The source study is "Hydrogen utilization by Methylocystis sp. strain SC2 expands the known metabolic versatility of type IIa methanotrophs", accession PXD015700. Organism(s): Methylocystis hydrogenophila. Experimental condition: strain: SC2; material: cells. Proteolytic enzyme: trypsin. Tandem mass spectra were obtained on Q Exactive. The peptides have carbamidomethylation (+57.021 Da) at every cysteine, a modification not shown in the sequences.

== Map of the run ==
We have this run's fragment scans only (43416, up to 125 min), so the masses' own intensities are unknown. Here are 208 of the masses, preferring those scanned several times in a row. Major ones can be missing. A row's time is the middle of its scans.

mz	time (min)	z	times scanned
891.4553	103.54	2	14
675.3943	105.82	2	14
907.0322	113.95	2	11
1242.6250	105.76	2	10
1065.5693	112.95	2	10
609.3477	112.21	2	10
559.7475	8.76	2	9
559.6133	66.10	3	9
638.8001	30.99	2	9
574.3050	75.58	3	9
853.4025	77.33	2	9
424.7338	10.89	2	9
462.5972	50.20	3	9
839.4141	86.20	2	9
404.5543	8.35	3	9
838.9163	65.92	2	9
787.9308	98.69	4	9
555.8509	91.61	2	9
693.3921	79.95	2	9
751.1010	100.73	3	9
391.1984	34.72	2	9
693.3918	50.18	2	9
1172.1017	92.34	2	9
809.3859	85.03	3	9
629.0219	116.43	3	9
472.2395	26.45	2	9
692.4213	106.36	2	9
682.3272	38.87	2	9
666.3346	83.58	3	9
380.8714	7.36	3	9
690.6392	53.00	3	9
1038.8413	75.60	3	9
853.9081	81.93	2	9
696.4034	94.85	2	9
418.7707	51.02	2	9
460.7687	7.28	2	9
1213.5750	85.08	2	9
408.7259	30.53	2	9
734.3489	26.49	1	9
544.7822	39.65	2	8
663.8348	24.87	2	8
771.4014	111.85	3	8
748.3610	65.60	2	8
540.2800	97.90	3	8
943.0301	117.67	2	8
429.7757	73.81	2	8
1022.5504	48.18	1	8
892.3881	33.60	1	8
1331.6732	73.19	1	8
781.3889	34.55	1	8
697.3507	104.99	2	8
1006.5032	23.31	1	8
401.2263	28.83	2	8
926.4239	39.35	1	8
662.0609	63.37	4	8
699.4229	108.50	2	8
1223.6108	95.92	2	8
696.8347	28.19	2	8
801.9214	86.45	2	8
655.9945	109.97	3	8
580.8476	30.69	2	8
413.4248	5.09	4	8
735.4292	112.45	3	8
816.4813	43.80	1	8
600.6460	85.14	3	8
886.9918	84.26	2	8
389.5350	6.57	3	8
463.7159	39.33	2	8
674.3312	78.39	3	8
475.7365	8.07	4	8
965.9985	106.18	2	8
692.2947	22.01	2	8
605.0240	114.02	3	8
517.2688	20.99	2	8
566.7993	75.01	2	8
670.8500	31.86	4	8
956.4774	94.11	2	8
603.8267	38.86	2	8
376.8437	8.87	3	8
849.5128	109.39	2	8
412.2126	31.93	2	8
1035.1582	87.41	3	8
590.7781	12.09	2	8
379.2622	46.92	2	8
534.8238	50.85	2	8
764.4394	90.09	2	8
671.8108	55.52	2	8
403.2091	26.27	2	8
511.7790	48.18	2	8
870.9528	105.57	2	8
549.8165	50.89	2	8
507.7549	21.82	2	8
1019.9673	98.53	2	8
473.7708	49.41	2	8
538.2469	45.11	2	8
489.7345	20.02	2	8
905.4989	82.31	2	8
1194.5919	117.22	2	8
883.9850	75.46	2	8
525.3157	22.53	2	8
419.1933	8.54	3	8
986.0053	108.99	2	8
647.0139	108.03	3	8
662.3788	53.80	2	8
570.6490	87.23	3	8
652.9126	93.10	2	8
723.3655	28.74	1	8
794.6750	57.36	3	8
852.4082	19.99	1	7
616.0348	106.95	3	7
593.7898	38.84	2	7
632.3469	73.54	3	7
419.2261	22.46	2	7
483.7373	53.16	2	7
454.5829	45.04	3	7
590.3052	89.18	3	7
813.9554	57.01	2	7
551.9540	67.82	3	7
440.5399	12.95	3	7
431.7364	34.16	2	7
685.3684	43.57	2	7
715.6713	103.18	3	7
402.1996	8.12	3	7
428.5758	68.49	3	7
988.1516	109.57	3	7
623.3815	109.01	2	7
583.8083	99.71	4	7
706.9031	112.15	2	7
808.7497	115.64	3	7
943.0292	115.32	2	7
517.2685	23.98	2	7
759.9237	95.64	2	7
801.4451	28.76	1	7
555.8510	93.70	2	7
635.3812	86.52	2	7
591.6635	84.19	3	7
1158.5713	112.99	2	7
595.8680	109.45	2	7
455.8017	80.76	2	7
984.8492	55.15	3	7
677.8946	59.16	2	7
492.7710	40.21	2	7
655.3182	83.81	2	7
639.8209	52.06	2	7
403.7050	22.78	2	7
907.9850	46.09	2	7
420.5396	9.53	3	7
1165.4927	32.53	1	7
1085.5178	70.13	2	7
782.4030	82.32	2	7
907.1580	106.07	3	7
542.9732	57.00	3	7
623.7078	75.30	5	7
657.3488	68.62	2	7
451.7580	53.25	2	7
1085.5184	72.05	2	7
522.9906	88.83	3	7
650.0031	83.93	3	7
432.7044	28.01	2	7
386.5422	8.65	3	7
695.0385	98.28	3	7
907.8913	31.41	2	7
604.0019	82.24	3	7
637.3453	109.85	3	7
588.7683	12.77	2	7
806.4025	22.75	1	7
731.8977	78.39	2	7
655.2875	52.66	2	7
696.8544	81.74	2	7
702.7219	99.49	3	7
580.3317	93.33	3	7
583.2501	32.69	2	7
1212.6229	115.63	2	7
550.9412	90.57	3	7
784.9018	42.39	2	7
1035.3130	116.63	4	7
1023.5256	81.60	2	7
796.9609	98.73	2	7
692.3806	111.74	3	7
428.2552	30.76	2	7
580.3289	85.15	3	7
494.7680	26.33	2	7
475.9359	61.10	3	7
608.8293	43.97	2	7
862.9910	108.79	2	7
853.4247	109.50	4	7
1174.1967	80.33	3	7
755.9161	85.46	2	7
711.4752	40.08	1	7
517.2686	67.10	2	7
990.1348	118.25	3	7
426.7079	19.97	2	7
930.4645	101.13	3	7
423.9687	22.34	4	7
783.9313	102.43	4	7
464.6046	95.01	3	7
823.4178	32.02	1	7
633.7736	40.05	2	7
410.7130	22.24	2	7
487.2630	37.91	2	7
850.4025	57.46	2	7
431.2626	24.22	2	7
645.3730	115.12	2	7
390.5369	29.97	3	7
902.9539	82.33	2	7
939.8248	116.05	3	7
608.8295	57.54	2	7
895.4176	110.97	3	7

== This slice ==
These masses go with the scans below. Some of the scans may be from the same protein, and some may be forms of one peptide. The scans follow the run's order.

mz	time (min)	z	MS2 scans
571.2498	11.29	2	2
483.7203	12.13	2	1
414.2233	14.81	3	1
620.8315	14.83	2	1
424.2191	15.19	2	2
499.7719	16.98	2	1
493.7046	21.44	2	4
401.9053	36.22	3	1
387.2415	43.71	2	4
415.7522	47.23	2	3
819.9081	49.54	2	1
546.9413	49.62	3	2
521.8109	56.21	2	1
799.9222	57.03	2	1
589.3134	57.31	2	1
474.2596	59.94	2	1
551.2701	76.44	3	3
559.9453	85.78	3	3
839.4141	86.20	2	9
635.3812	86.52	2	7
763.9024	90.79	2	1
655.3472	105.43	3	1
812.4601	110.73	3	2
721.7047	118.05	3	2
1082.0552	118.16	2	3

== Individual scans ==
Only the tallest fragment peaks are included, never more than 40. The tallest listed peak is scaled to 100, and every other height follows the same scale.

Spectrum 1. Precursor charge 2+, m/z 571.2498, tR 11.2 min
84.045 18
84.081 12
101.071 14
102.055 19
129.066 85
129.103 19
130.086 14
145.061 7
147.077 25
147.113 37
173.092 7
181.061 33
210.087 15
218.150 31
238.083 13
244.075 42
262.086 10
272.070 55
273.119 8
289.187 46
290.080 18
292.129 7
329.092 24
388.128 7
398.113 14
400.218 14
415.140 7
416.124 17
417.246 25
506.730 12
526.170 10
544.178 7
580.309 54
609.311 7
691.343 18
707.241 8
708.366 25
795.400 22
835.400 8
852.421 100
Sequence: ECGSQYQAAK (99%)
From: Uncharacterized protein (F7D13_05780, A0ABX6EHZ2, Methylocystis rosea)
Fragment matches: {"E-H2O immonium": 84.045, "K-NH3 immonium": 84.081, "Q immonium": 101.071, "a1": 102.055, "y1-H2O": 129.103, "y1-NH3": 130.086, "int GS": 145.061, "y1": 147.113, "y2": 218.150, "a2": 262.086, "b2-H2O": 272.070, "int GSQ": 273.119, "y3": 289.187, "b2": 290.080, "int QY": 292.129, "b3-H2O": 329.092, "y4-NH3": 400.218, "b4-H2O": 416.124, "y4": 417.246, "y9²⁺": 506.730, "b5-H2O": 544.178, "y5": 580.309, "y6-NH3": 691.343, "b6-H2O": 707.241, "y6": 708.366, "y7": 795.400, "y8-NH3": 835.400, "y8": 852.421}

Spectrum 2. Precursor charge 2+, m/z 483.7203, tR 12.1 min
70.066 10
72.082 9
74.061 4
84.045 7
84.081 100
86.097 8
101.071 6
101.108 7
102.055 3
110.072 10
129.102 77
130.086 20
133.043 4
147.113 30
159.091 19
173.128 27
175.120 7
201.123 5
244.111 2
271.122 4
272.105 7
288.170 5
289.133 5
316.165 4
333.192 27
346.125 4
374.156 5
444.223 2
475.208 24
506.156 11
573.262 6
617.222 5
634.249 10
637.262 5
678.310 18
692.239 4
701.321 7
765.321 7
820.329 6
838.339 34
Sequence: KCSEEWK (99%)
From: Uncharacterized protein (F7D13_05780, A0ABX6EHZ2, Methylocystis rosea)
Fragment matches: {"E-H2O immonium": 84.045, "K-NH3 immonium": 84.081, "a1": 101.108, "E immonium": 102.055, "y1-H2O": 129.102, "y1-NH3": 130.086, "C(cam) immonium": 133.043, "y1": 147.113, "W immonium": 159.091, "b2-H2O": 271.122, "b2-NH3": 272.105, "b2": 289.133, "y2-NH3": 316.165, "y2": 333.192, "int SEE": 346.125, "y3-H2O": 444.223, "precursor-NH3²⁺": 475.208, "int CSEE": 506.156, "y4-H2O": 573.262, "b5-NH3": 617.222, "b5": 634.249, "y5": 678.310, "b6": 820.329, "y6": 838.339}

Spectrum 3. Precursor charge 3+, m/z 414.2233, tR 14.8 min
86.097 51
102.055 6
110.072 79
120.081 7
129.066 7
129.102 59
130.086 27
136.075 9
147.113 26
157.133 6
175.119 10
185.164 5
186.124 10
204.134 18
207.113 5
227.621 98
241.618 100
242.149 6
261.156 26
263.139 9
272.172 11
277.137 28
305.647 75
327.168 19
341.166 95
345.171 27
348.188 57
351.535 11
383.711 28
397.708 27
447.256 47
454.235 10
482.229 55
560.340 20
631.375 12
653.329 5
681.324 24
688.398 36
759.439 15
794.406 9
Sequence: RMGHAGAIVSGGK (99%)
From: Succinate--CoA ligase [ADP-forming] subunit alpha (sucD, A0ABX6EH65, Methylocystis rosea)
Fragment matches: {"L/I immonium": 86.097, "H immonium": 110.072, "int AG": 129.066, "y1-H2O": 129.102, "y1-NH3": 130.086, "y1": 147.113, "y2-H2O": 186.124, "y2": 204.134, "b4²⁺": 241.618, "int GAI": 242.149, "y3": 261.156, "b5²⁺": 277.137, "b6²⁺": 305.647, "b7²⁺": 341.166, "b3": 345.171, "y4": 348.188, "b8²⁺": 397.708, "y5": 447.256, "a4": 454.235, "b4": 482.229, "y6": 560.340, "y7": 631.375, "a7": 653.329, "b7": 681.324, "y8": 688.398, "y9": 759.439, "b8": 794.406}

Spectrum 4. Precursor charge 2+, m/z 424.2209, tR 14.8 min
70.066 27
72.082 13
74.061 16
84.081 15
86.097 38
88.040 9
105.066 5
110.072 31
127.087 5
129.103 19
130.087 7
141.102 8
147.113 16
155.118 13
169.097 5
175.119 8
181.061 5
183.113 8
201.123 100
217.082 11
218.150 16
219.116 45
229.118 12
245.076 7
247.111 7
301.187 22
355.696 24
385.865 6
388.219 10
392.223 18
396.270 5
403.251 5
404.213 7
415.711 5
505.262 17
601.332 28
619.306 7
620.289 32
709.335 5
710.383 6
Sequence: M[+15.9949]VGGVSPGK (99%)
From: Succinate--CoA ligase [ADP-forming] subunit alpha (sucD, A0ABX6EH65, Methylocystis rosea)
Fragment matches: {"P immonium": 70.066, "V immonium": 72.082, "K-NH3 immonium": 84.081, "y1-H2O": 129.103, "y1-NH3": 130.087, "y1": 147.113, "b2-CH4SO": 183.113, "a2": 219.116, "b2": 247.111, "y3": 301.187, "y4": 388.219, "precursor-CH4SO²⁺": 392.223, "precursor-NH3²⁺": 415.711, "y7": 601.332}

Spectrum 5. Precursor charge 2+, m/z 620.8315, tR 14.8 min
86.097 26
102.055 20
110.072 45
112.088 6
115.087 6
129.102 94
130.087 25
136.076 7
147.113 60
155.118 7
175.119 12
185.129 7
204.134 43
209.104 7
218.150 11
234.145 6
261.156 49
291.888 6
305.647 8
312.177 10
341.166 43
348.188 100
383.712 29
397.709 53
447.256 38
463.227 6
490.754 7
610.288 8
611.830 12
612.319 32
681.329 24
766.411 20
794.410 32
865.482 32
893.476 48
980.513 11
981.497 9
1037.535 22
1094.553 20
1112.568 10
The same neutral mass as scan 3, at another charge and at about the same time. Shared peaks include scan 3's b7²⁺, b8, b8²⁺, y1, y2, y3, y4 and y5.
Sequence: RMGHAGAIVSGGK (99%)
From: Succinate--CoA ligase [ADP-forming] subunit alpha (sucD, A0ABX6EH65, Methylocystis rosea)
Fragment matches: {"L/I immonium": 86.097, "H immonium": 110.072, "R-NH3 immonium": 112.088, "y1-H2O": 129.102, "y1-NH3": 130.087, "y1": 147.113, "int AI": 185.129, "y2": 204.134, "int HA": 209.104, "y3": 261.156, "b6²⁺": 305.647, "b7²⁺": 341.166, "y4": 348.188, "b8²⁺": 397.709, "y5": 447.256, "b10²⁺": 490.754, "b6": 610.288, "precursor-H2O²⁺": 611.830, "precursor-NH3²⁺": 612.319, "b7": 681.329, "a8": 766.411, "b8": 794.410, "a9": 865.482, "b9": 893.476, "b10": 980.513, "b11": 1037.535, "b12": 1094.553}

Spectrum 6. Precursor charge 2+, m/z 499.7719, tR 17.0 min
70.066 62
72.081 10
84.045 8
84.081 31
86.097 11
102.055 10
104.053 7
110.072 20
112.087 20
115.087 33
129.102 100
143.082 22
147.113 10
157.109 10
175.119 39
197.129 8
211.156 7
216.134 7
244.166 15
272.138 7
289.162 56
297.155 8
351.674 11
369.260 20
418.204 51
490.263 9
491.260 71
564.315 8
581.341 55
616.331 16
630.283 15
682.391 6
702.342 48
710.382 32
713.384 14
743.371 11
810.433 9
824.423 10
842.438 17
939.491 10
Sequence: RVLPDENR (99%)
From: Sulfide-quinone reductase (EHO51_14220, A0A3G8M718, Methylocystis rosea)
Fragment matches: {"P immonium": 70.066, "V immonium": 72.081, "E-H2O immonium": 84.045, "L/I immonium": 86.097, "E immonium": 102.055, "R-NH3 immonium": 112.087, "y1-H2O": 157.109, "y1": 175.119, "y2-NH3": 272.138, "y2": 289.162, "b3": 369.260, "y3": 418.204, "precursor-NH3²⁺": 491.260, "b5-NH3": 564.315, "b5": 581.341, "y5": 630.283, "a6": 682.391, "b6": 710.382, "y6": 743.371, "b7": 824.423, "y7": 842.438}

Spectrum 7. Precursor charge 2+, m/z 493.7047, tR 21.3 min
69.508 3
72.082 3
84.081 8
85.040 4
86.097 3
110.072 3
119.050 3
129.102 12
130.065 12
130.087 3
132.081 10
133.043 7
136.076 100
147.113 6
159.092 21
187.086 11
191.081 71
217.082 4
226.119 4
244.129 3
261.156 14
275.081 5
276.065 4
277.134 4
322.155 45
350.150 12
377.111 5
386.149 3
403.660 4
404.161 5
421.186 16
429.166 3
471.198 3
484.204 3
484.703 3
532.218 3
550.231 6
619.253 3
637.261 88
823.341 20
Sequence: YWSECNK (99%)
From: Uncharacterized protein (F7D13_05780, A0ABX6EHZ2, Methylocystis rosea)
Fragment matches: {"K-NH3 immonium": 84.081, "y1-H2O": 129.102, "y1-NH3": 130.087, "C(cam) immonium": 133.043, "Y immonium": 136.076, "y1": 147.113, "W immonium": 159.092, "int SE": 217.082, "y2-NH3": 244.129, "y2": 261.156, "int CN": 275.081, "a2": 322.155, "b2": 350.150, "int SEC": 377.111, "y6-NH3²⁺": 403.660, "y3-NH3": 404.161, "y3": 421.186, "precursor-H2O²⁺": 484.703, "y4-H2O": 532.218, "y4": 550.231, "y5-H2O": 619.253, "y5": 637.261, "y6": 823.341}

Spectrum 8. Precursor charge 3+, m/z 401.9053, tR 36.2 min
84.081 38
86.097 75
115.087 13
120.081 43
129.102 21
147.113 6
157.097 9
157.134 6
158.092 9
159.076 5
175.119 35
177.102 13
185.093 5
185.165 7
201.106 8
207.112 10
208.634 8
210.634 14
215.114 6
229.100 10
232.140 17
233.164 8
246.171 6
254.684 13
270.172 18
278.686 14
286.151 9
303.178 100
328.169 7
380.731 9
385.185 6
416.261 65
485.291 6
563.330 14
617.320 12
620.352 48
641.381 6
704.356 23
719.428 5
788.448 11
Sequence: KKPMVGFIAGR (99%)
From: Succinate--CoA ligase [ADP-forming] subunit alpha (sucD, A0ABX6EH65, Methylocystis rosea)
Fragment matches: {"K-NH3 immonium": 84.081, "L/I immonium": 86.097, "F immonium": 120.081, "b2²⁺": 129.102, "int VG": 157.097, "y1-NH3": 158.092, "y1": 175.119, "int PM-CO": 201.106, "y4²⁺": 208.634, "y2-NH3": 215.114, "int PM": 229.100, "y2": 232.140, "y3-NH3": 286.151, "y3": 303.178, "int PMV": 328.169, "y4": 416.261, "b4": 485.291, "y5": 563.330, "y6": 620.352, "b6": 641.381, "b7": 788.448}

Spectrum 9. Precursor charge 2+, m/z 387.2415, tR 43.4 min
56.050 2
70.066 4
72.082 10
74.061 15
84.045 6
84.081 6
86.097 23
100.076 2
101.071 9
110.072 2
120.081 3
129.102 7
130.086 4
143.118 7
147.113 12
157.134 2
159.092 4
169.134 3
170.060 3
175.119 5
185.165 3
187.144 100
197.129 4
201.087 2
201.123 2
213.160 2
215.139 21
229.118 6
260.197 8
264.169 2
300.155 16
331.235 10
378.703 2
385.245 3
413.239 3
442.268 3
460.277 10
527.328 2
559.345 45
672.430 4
Sequence: TLVEALK (99%)
From: Succinate--CoA ligase [ADP-forming] subunit alpha (sucD, A0ABX6EH65, Methylocystis rosea)
Fragment matches: {"V immonium": 72.082, "a1": 74.061, "E-H2O immonium": 84.045, "K-NH3 immonium": 84.081, "L/I immonium": 86.097, "y1-H2O": 129.102, "y1-NH3": 130.086, "y1": 147.113, "int LV-CO": 185.165, "a2": 187.144, "b2-H2O": 197.129, "int EA": 201.087, "int VE-CO": 201.123, "int LV": 213.160, "b2": 215.139, "int VE": 229.118, "y2": 260.197, "int VEA": 300.155, "y3": 331.235, "int LVEA": 413.239, "y4-H2O": 442.268, "y4": 460.277, "y5": 559.345, "y6": 672.430}

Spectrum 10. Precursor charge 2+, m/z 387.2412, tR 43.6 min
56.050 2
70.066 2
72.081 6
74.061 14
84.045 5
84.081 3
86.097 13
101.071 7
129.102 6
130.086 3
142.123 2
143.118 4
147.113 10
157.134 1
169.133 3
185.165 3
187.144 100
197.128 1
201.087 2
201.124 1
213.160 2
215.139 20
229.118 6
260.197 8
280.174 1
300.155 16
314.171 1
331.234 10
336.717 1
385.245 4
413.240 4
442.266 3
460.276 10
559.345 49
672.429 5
Same precursor as scan 9 and at about the same time. The peaks in common include scan 9's b2, y1, y2, y3, y4, y5 and y6.
Sequence: TLVEALK (99%)
From: Succinate--CoA ligase [ADP-forming] subunit alpha (sucD, A0ABX6EH65, Methylocystis rosea)
Fragment matches: {"V immonium": 72.081, "a1": 74.061, "E-H2O immonium": 84.045, "K-NH3 immonium": 84.081, "L/I immonium": 86.097, "y1-H2O": 129.102, "y1-NH3": 130.086, "y1": 147.113, "int LV-CO": 185.165, "a2": 187.144, "b2-H2O": 197.128, "int EA": 201.087, "int VE-CO": 201.124, "int LV": 213.160, "b2": 215.139, "int VE": 229.118, "y2": 260.197, "y5²⁺": 280.174, "int VEA": 300.155, "int EAL": 314.171, "y3": 331.234, "y6²⁺": 336.717, "int LVEA": 413.240, "y4-H2O": 442.266, "y4": 460.276, "y5": 559.345, "y6": 672.429}

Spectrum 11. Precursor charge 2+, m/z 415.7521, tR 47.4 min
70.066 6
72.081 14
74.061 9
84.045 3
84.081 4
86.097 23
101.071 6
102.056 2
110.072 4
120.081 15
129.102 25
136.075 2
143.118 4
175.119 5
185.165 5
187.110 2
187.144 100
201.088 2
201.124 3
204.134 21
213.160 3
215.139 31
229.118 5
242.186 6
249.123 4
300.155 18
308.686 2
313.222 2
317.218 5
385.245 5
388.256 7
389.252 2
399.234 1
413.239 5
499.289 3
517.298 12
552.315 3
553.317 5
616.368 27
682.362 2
Against scan 9, the neutral mass is about 57.02 Da heavier. Shared peaks include that scan's b2. Shifted by that mass: scan 9's y1 to 204.134 (y2 here), y2 to 317.218 (y3 here), y3 to 388.256 (y4 here), y4 to 517.298 (y5 here), y5 to 616.368 (y6 here).
Sequence: TLVEALKG (99%)
From: Succinate--CoA ligase [ADP-forming] subunit alpha (sucD, A0ABX6EH65, Methylocystis rosea)
Fragment matches: {"V immonium": 72.081, "a1": 74.061, "E-H2O immonium": 84.045, "K-NH3 immonium": 84.081, "L/I immonium": 86.097, "E immonium": 102.056, "int LV-CO": 185.165, "y2-NH3": 187.110, "a2": 187.144, "int EA": 201.088, "int VE-CO": 201.124, "y2": 204.134, "int LV": 213.160, "b2": 215.139, "int VE": 229.118, "int LK": 242.186, "int VEA": 300.155, "y6²⁺": 308.686, "int ALK": 313.222, "y3": 317.218, "y4": 388.256, "int LVEA": 413.239, "y5-H2O": 499.289, "y5": 517.298, "y6": 616.368}

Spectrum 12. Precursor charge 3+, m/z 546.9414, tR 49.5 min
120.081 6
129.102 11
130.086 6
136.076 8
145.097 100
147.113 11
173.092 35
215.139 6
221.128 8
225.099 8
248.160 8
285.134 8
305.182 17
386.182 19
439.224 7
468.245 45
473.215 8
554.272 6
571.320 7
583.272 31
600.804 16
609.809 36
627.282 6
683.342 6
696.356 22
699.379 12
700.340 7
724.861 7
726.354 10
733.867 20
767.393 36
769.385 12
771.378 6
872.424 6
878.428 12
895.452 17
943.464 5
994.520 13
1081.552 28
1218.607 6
Sequence: TATFHSVQALDYGTK (99%)
From: Succinate--CoA ligase [ADP-forming] subunit alpha (sucD, A0ABX6EH65, Methylocystis rosea)
Fragment matches: {"F immonium": 120.081, "y1-H2O": 129.102, "y1-NH3": 130.086, "Y immonium": 136.076, "a2": 145.097, "y1": 147.113, "b2": 173.092, "int HS": 225.099, "y2": 248.160, "int FH": 285.134, "y3": 305.182, "int TFH": 386.182, "y8-H2O²⁺": 439.224, "y4": 468.245, "int TFHS": 473.215, "y5": 583.272, "y11-H2O²⁺": 600.804, "y11²⁺": 609.809, "b6-H2O": 627.282, "y12²⁺": 683.342, "y6": 696.356, "y13-H2O²⁺": 724.861, "b7-H2O": 726.354, "y13²⁺": 733.867, "y7": 767.393, "y14²⁺": 769.385, "b8": 872.424, "y8-NH3": 878.428, "y8": 895.452, "b9": 943.464, "y9": 994.520, "y10": 1081.552, "y11": 1218.607}

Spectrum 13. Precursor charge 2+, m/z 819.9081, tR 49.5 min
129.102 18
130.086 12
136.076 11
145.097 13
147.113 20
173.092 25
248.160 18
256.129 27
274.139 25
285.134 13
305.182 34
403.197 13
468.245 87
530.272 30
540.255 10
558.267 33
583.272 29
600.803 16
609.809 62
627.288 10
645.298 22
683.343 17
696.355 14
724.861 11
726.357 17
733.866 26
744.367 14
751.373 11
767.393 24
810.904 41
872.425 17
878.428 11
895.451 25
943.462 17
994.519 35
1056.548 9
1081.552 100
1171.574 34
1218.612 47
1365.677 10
Same neutral mass as scan 12, in a different charge state and at about the same time. The peaks in common include scan 12's y7, y8, y9, y10, y11, y11²⁺, y12²⁺ and y13²⁺.
Sequence: TATFHSVQALDYGTK (99%)
From: Succinate--CoA ligase [ADP-forming] subunit alpha (sucD, A0ABX6EH65, Methylocystis rosea)
Fragment matches: {"y1-H2O": 129.102, "y1-NH3": 130.086, "Y immonium": 136.076, "a2": 145.097, "y1": 147.113, "b2": 173.092, "y2": 248.160, "b3-H2O": 256.129, "b3": 274.139, "int FH": 285.134, "y3": 305.182, "b4-H2O": 403.197, "y4": 468.245, "a5": 530.272, "b5-H2O": 540.255, "b5": 558.267, "y5": 583.272, "y11-H2O²⁺": 600.803, "y11²⁺": 609.809, "b6-H2O": 627.288, "b6": 645.298, "y12²⁺": 683.343, "y6": 696.355, "y13-H2O²⁺": 724.861, "b7-H2O": 726.357, "y13²⁺": 733.866, "b7": 744.367, "y7": 767.393, "precursor-H2O²⁺": 810.904, "b8": 872.425, "y8-NH3": 878.428, "y8": 895.451, "b9": 943.462, "y9": 994.519, "b10": 1056.548, "y10": 1081.552, "b11": 1171.574, "y11": 1218.612, "y12": 1365.677}

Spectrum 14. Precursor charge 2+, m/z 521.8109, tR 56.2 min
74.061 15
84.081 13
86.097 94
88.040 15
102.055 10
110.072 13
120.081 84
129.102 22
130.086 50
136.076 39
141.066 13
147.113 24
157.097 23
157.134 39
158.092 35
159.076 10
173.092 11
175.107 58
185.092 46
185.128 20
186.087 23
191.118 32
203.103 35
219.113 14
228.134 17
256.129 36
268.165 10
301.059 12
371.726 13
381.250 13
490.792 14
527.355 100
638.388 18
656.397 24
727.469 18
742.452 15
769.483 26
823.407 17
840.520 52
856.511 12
Sequence: TTAIEPGLLK (99%)
From: Sulfide-quinone reductase (EHO51_14220, A0A3G8M718, Methylocystis rosea)
Fragment matches: {"a1": 74.061, "K-NH3 immonium": 84.081, "L/I immonium": 86.097, "E immonium": 102.055, "y1-H2O": 129.102, "y1-NH3": 130.086, "y1": 147.113, "int AI-CO": 157.134, "int TA": 173.092, "a2": 175.107, "b2-H2O": 185.092, "int AI": 185.128, "b2": 203.103, "b3-H2O": 256.129, "int PGL": 268.165, "int PGLL": 381.250, "y5": 527.355, "y6-H2O": 638.388, "y6": 656.397, "y7": 769.483, "y8": 840.520}

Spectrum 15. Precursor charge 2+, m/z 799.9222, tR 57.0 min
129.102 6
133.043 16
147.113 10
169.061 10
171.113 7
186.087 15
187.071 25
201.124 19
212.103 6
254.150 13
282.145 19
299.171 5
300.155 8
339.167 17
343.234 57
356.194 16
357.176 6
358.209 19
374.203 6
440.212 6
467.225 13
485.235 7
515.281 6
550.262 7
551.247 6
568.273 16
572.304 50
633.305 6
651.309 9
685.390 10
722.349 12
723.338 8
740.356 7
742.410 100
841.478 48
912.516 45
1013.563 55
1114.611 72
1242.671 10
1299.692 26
Sequence: EGLGQTTAVGIGGDPVK (99%)
From: Succinate--CoA ligase [ADP-forming] subunit alpha (sucD, A0ABX6EH65, Methylocystis rosea)
Fragment matches: {"y1-H2O": 129.102, "y1": 147.113, "b2-H2O": 169.061, "int GL": 171.113, "int GQ": 186.087, "b2": 187.071, "b3-H2O": 282.145, "int LGQ": 299.171, "b3": 300.155, "b4-H2O": 339.167, "y3": 343.234, "int GLGQ": 356.194, "b4": 357.176, "b5-H2O": 467.225, "b5": 485.235, "y5": 515.281, "b6-H2O": 568.273, "y6": 572.304, "y7": 685.390, "b8-H2O": 740.356, "y8": 742.410, "y9": 841.478, "y10": 912.516, "y11": 1013.563, "y12": 1114.611, "y13": 1242.671, "y14": 1299.692}

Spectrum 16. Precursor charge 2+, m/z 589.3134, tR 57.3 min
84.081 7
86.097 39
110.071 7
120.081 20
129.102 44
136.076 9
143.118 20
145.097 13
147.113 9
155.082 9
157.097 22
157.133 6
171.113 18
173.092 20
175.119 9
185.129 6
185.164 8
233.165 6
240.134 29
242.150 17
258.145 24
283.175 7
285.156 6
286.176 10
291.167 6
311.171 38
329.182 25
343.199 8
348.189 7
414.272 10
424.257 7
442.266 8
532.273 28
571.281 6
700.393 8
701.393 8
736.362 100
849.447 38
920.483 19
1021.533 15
Sequence: GVTALFGPSGSGK (99%)
From: Molybdenum ABC transporter ATP-binding protein (modC, A0ABX6EJU6, Methylocystis rosea)
Fragment matches: {"K-NH3 immonium": 84.081, "L/I immonium": 86.097, "F immonium": 120.081, "a2": 129.102, "int TA-CO": 145.097, "y1": 147.113, "int GP": 155.082, "b2": 157.097, "int AL-CO": 157.133, "int TA": 173.092, "int AL": 185.129, "b3-H2O": 240.134, "b3": 258.145, "int TAL": 286.176, "y3": 291.167, "b4-H2O": 311.171, "b4": 329.182, "y4": 348.189, "a5": 414.272, "b5-H2O": 424.257, "b5": 442.266, "y6": 532.273, "y7-H2O": 571.281, "y8": 736.362, "y9": 849.447, "y10": 920.483, "y11": 1021.533}

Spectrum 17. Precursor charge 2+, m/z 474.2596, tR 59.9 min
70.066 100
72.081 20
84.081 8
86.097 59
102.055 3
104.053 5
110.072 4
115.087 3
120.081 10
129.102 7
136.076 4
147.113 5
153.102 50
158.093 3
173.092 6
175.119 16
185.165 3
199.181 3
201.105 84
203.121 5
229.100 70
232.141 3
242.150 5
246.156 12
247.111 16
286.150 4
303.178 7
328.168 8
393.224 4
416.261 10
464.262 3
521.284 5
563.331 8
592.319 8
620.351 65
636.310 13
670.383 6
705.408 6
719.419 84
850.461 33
Compared with scan 8, the neutral mass is about 256.19 Da lighter. The peaks in common include that scan's y1, y2, y3, y4, y5 and y6. Shifted by that mass: scan 8's b4 to 229.100 (b2 here).
Sequence: PMVGFIAGR (99%)
From: Succinate--CoA ligase [ADP-forming] subunit alpha (sucD, A0ABX6EH65, Methylocystis rosea)
Fragment matches: {"P immonium": 70.066, "V immonium": 72.081, "L/I immonium": 86.097, "M immonium": 104.053, "F immonium": 120.081, "y1-NH3": 158.093, "y1": 175.119, "a2": 201.105, "b2": 229.100, "y2": 232.141, "int IAG": 242.150, "y3-NH3": 286.150, "y3": 303.178, "b3": 328.168, "y4": 416.261, "y5": 563.331, "y6": 620.351, "y7": 719.419, "y8": 850.461}

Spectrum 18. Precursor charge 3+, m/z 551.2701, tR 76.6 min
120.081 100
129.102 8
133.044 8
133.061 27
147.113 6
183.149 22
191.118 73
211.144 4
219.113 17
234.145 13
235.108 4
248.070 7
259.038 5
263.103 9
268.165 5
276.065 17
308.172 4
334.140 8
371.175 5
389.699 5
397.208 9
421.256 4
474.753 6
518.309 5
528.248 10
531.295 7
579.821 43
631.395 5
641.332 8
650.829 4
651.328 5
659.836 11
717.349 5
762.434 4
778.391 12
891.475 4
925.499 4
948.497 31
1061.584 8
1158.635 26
Sequence: no confident match

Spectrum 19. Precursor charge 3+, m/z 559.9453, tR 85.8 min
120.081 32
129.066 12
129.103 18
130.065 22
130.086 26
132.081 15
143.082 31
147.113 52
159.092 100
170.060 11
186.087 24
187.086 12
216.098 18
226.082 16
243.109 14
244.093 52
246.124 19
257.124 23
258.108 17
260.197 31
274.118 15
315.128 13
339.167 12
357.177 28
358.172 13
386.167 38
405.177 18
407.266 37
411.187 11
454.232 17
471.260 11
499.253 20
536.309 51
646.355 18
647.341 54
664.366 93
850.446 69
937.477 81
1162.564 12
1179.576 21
Sequence: AANELGGQSWQEFLK (99%)
From: Uncharacterized protein (F7D13_05780, A0ABX6EHZ2, Methylocystis rosea)
Fragment matches: {"F immonium": 120.081, "y1-H2O": 129.103, "y1-NH3": 130.086, "b2": 143.082, "y1": 147.113, "W immonium": 159.092, "int AN": 186.087, "int QS": 216.098, "int NE-H2O": 226.082, "int GGQ": 243.109, "int NE": 244.093, "int SW-CO": 246.124, "b3": 257.124, "int QE": 258.108, "y2": 260.197, "int SW": 274.118, "int ANE": 315.128, "int NEL-H2O": 339.167, "int NEL": 357.177, "a4": 358.172, "b4": 386.167, "int QEF": 405.177, "y3": 407.266, "b5": 499.253, "y4": 536.309, "y5-H2O": 646.355, "y5-NH3": 647.341, "y5": 664.366, "y6": 850.446, "y7": 937.477, "y10-NH3": 1162.564, "y10": 1179.576}

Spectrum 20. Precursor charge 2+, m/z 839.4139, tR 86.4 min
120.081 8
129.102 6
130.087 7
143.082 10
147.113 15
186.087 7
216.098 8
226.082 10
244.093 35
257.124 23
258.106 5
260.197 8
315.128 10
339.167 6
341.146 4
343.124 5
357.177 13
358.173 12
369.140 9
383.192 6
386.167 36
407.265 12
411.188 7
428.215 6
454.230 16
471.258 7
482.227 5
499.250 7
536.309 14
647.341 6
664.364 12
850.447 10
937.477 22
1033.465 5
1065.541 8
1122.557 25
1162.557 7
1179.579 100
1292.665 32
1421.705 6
The same neutral mass as scan 19, at another charge. The peaks in common include scan 19's y1, y2, y3, y4, y5, y6, y7 and y10.
Sequence: AANELGGQSWQEFLK (99%)
From: Uncharacterized protein (F7D13_05780, A0ABX6EHZ2, Methylocystis rosea)
Fragment matches: {"F immonium": 120.081, "y1-H2O": 129.102, "y1-NH3": 130.087, "b2": 143.082, "y1": 147.113, "int AN": 186.087, "int QS": 216.098, "int NE-H2O": 226.082, "int NE": 244.093, "b3": 257.124, "int QE": 258.106, "y2": 260.197, "int ANE": 315.128, "int NEL-H2O": 339.167, "int NEL": 357.177, "a4": 358.173, "b4-NH3": 369.140, "b4": 386.167, "y3": 407.265, "int ANEL": 428.215, "a5": 471.258, "b5-NH3": 482.227, "b5": 499.250, "y4": 536.309, "y5-NH3": 647.341, "y5": 664.364, "y6": 850.447, "y7": 937.477, "y8": 1065.541, "y9": 1122.557, "y10-NH3": 1162.557, "y10": 1179.579, "y11": 1292.665, "y12": 1421.705}

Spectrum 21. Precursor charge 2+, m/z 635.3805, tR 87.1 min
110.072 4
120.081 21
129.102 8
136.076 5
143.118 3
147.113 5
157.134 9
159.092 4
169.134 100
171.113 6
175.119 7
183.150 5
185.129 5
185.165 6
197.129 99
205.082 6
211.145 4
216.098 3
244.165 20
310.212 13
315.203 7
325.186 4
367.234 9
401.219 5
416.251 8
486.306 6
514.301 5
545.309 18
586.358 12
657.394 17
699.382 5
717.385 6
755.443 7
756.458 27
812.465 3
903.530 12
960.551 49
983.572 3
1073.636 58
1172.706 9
Sequence: not identified

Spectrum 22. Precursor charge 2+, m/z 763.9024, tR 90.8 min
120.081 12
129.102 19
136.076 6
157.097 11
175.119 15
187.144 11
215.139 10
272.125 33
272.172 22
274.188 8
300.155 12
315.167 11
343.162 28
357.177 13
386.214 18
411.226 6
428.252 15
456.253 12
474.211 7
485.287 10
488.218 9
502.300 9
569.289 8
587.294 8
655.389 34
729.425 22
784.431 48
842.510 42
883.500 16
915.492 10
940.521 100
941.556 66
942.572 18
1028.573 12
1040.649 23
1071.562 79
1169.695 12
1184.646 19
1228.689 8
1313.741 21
Sequence: GVDALMGVEGLVNPR (99%)
From: Sulfide-quinone reductase (EHO51_14220, A0A3G8M718, Methylocystis rosea)
Fragment matches: {"a2": 129.102, "b2": 157.097, "y1": 175.119, "b3": 272.125, "y2": 272.172, "int DAL": 300.155, "a4": 315.167, "b4": 343.162, "y3": 386.214, "y4": 485.287, "y6": 655.389, "y7": 784.431, "y8": 883.500, "y9": 940.521, "y10": 1071.562, "y11": 1184.646}
Probable co-eluting peptide: LTGSEVVINIVEVR, 2+, precursor 764.44. Ions: b2 215.139, y2 274.188, y4 502.300, y6 729.425, y7 842.510, y9 1040.649, y10 1169.695, y12 1313.741

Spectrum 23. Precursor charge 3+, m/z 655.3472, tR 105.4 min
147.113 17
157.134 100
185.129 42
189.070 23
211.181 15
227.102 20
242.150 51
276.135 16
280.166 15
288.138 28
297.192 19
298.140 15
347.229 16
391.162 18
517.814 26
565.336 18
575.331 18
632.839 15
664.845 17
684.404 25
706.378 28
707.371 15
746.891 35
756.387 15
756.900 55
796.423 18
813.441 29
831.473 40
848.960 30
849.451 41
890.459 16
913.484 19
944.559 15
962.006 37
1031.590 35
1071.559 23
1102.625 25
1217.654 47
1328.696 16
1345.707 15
Sequence: ALGMVFQDASLFSHLTVK (99%)
From: Molybdenum ABC transporter ATP-binding protein (modC, A0ABX6EJU6, Methylocystis rosea)
Fragment matches: {"y1": 147.113, "a2": 157.134, "b2": 185.129, "int GM": 189.070, "b3": 242.150, "int FQ": 276.135, "int GMV": 288.138, "y3": 347.229, "int FQD": 391.162, "y12-NH3²⁺": 664.845, "y6": 684.404, "y13²⁺": 746.891, "y14²⁺": 796.423, "y7": 831.473, "y16²⁺": 890.459, "y8": 944.559, "y9": 1031.590, "y10": 1102.625, "y11": 1217.654, "y12-NH3": 1328.696, "y12": 1345.707}

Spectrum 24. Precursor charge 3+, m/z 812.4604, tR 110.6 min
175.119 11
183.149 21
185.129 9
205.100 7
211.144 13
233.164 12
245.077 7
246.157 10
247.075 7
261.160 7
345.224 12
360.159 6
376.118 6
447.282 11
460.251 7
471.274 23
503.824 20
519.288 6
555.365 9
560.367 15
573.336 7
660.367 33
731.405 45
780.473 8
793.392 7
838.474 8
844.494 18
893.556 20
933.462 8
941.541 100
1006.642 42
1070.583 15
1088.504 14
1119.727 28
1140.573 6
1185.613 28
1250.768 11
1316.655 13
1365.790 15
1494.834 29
Sequence: ALLTRPQLLLMDEPLASLDVAR (99%)
From: Molybdenum ABC transporter ATP-binding protein (modC, A0ABX6EJU6, Methylocystis rosea)
Fragment matches: {"y1": 175.119, "int PL-CO": 183.149, "b2": 185.129, "int PL": 211.144, "int DE": 245.077, "y2": 246.157, "int MD": 247.075, "y3": 345.224, "int LMD": 360.159, "int MDE": 376.118, "b8²⁺": 447.282, "y4": 460.251, "y9²⁺": 471.274, "b9²⁺": 503.824, "b5": 555.365, "b10²⁺": 560.367, "y5": 573.336, "y6": 660.367, "y7": 731.405, "b7": 780.473, "y8": 844.494, "b8": 893.556, "y9": 941.541, "b9": 1006.642, "y10": 1070.583, "b10": 1119.727, "y11": 1185.613, "b11": 1250.768, "y12": 1316.655, "b12": 1365.790, "b13": 1494.834}

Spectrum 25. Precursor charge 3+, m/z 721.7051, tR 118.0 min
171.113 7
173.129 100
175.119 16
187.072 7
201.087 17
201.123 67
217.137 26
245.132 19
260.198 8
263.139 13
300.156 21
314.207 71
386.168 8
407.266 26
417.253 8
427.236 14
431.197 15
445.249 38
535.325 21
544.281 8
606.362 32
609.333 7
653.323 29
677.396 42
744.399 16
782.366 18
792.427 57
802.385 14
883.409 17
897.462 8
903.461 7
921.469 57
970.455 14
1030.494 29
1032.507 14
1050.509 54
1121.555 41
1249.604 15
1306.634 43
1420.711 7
Sequence: SIIMIGEIGGAAEEDAAQFLK (99%)
From: Succinate--CoA ligase [ADP-forming] subunit alpha (sucD, A0ABX6EH65, Methylocystis rosea)
Fragment matches: {"int IG": 171.113, "a2": 173.129, "int GE": 187.072, "int AE": 201.087, "b2": 201.123, "int IM-CO": 217.137, "int IM": 245.132, "y2": 260.198, "int IGE": 300.156, "b3": 314.207, "int DAAQ": 386.168, "y3": 407.266, "a4": 417.253, "b4-H2O": 427.236, "int MIGE": 431.197, "b4": 445.249, "y4": 535.325, "y5": 606.362, "y6": 677.396, "b7": 744.399, "y7": 792.427, "y8-H2O": 903.461, "y8": 921.469, "y9-H2O": 1032.507, "y9": 1050.509, "y10": 1121.555, "y12": 1249.604, "y13": 1306.634}

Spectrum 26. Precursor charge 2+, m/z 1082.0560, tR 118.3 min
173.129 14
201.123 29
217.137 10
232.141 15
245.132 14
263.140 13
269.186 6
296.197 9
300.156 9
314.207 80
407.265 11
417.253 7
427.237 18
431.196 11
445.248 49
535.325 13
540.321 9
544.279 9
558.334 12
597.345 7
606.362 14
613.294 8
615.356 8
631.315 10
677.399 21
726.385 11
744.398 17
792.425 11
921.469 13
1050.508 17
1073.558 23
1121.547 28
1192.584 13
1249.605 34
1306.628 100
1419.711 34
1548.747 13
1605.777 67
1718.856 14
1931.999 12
Same neutral mass as scan 25, at another charge and at about the same time. The peaks in common include that scan's y5, y6, y7, y8, y9, y10, y12 and y13.
Sequence: SIIMIGEIGGAAEEDAAQFLK (99%)
From: Succinate--CoA ligase [ADP-forming] subunit alpha (sucD, A0ABX6EH65, Methylocystis rosea)
Fragment matches: {"a2": 173.129, "b2": 201.123, "int IM-CO": 217.137, "int IM": 245.132, "b3-H2O": 296.197, "int IGE": 300.156, "b3": 314.207, "y3": 407.265, "a4": 417.253, "b4-H2O": 427.237, "int MIGE": 431.196, "b4": 445.248, "y4": 535.325, "b5-H2O": 540.321, "b5": 558.334, "b6-H2O": 597.345, "y5": 606.362, "b6": 615.356, "y6": 677.399, "b7-H2O": 726.385, "b7": 744.398, "y7": 792.425, "y8": 921.469, "y9": 1050.508, "y10": 1121.547, "y11": 1192.584, "y12": 1249.605, "y13": 1306.628, "y14": 1419.711, "y15": 1548.747, "y16": 1605.777, "y17": 1718.856}

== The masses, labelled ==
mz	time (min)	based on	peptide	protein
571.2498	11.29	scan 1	ECGSQYQAAK	Uncharacterized protein (A0ABX6EHZ2)
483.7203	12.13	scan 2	KCSEEWK	Uncharacterized protein (A0ABX6EHZ2)
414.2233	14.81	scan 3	RMGHAGAIVSGGK	sucD
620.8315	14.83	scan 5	RMGHAGAIVSGGK	sucD
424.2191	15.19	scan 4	M[+15.9949]VGGVSPGK	sucD
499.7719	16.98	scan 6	RVLPDENR	Sulfide-quinone reductase (A0A3G8M718)
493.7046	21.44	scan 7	YWSECNK	Uncharacterized protein (A0ABX6EHZ2)
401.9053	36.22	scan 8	KKPMVGFIAGR	sucD
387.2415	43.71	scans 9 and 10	TLVEALK	sucD
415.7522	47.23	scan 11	TLVEALKG	sucD
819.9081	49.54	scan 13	TATFHSVQALDYGTK	sucD
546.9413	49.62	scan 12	TATFHSVQALDYGTK	sucD
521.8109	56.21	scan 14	TTAIEPGLLK	Sulfide-quinone reductase (A0A3G8M718)
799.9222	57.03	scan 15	EGLGQTTAVGIGGDPVK	sucD
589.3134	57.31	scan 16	GVTALFGPSGSGK	modC
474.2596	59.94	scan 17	PMVGFIAGR	sucD
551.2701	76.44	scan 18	unknown	-
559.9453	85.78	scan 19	AANELGGQSWQEFLK	Uncharacterized protein (A0ABX6EHZ2)
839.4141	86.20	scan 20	AANELGGQSWQEFLK	Uncharacterized protein (A0ABX6EHZ2)
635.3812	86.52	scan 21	unknown	-
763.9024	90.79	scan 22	GVDALMGVEGLVNPR	Sulfide-quinone reductase (A0A3G8M718)
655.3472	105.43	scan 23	ALGMVFQDASLFSHLTVK	modC
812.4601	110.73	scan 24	ALLTRPQLLLMDEPLASLDVAR	modC
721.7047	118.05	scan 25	SIIMIGEIGGAAEEDAAQFLK	sucD
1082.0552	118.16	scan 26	SIIMIGEIGGAAEEDAAQFLK	sucD

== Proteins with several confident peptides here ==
- Scans 1, 2, 7, 19 and 20: 4 peptides of Uncharacterized protein (F7D13_05780, A0ABX6EHZ2, Methylocystis rosea). These scans cover residues 42-66, 137-143 and 161-167 of its 174 residues.
- Scans 3, 4, 5, 8, 9, 10, 11, 12, 13, 15, 17, 25 and 26: 9 peptides of Succinate--CoA ligase [ADP-forming] subunit alpha (sucD, A0ABX6EH65, Methylocystis rosea). These scans cover residues 20-43, 168-184, 203-223, 231-241, 248-260 and 287-294 of its 294 residues.
- Scans 6, 14 and 22: 3 peptides of Sulfide-quinone reductase (EHO51_14220, A0A3G8M718, Methylocystis rosea). These scans cover residues 80-87, 227-236 and 265-279 of its 427 residues.
- Scans 16, 23 and 24: 3 peptides of Molybdenum ABC transporter ATP-binding protein (modC, A0ABX6EJU6, Methylocystis rosea). These scans cover residues 37-49, 89-106 and 158-179 of its 372 residues.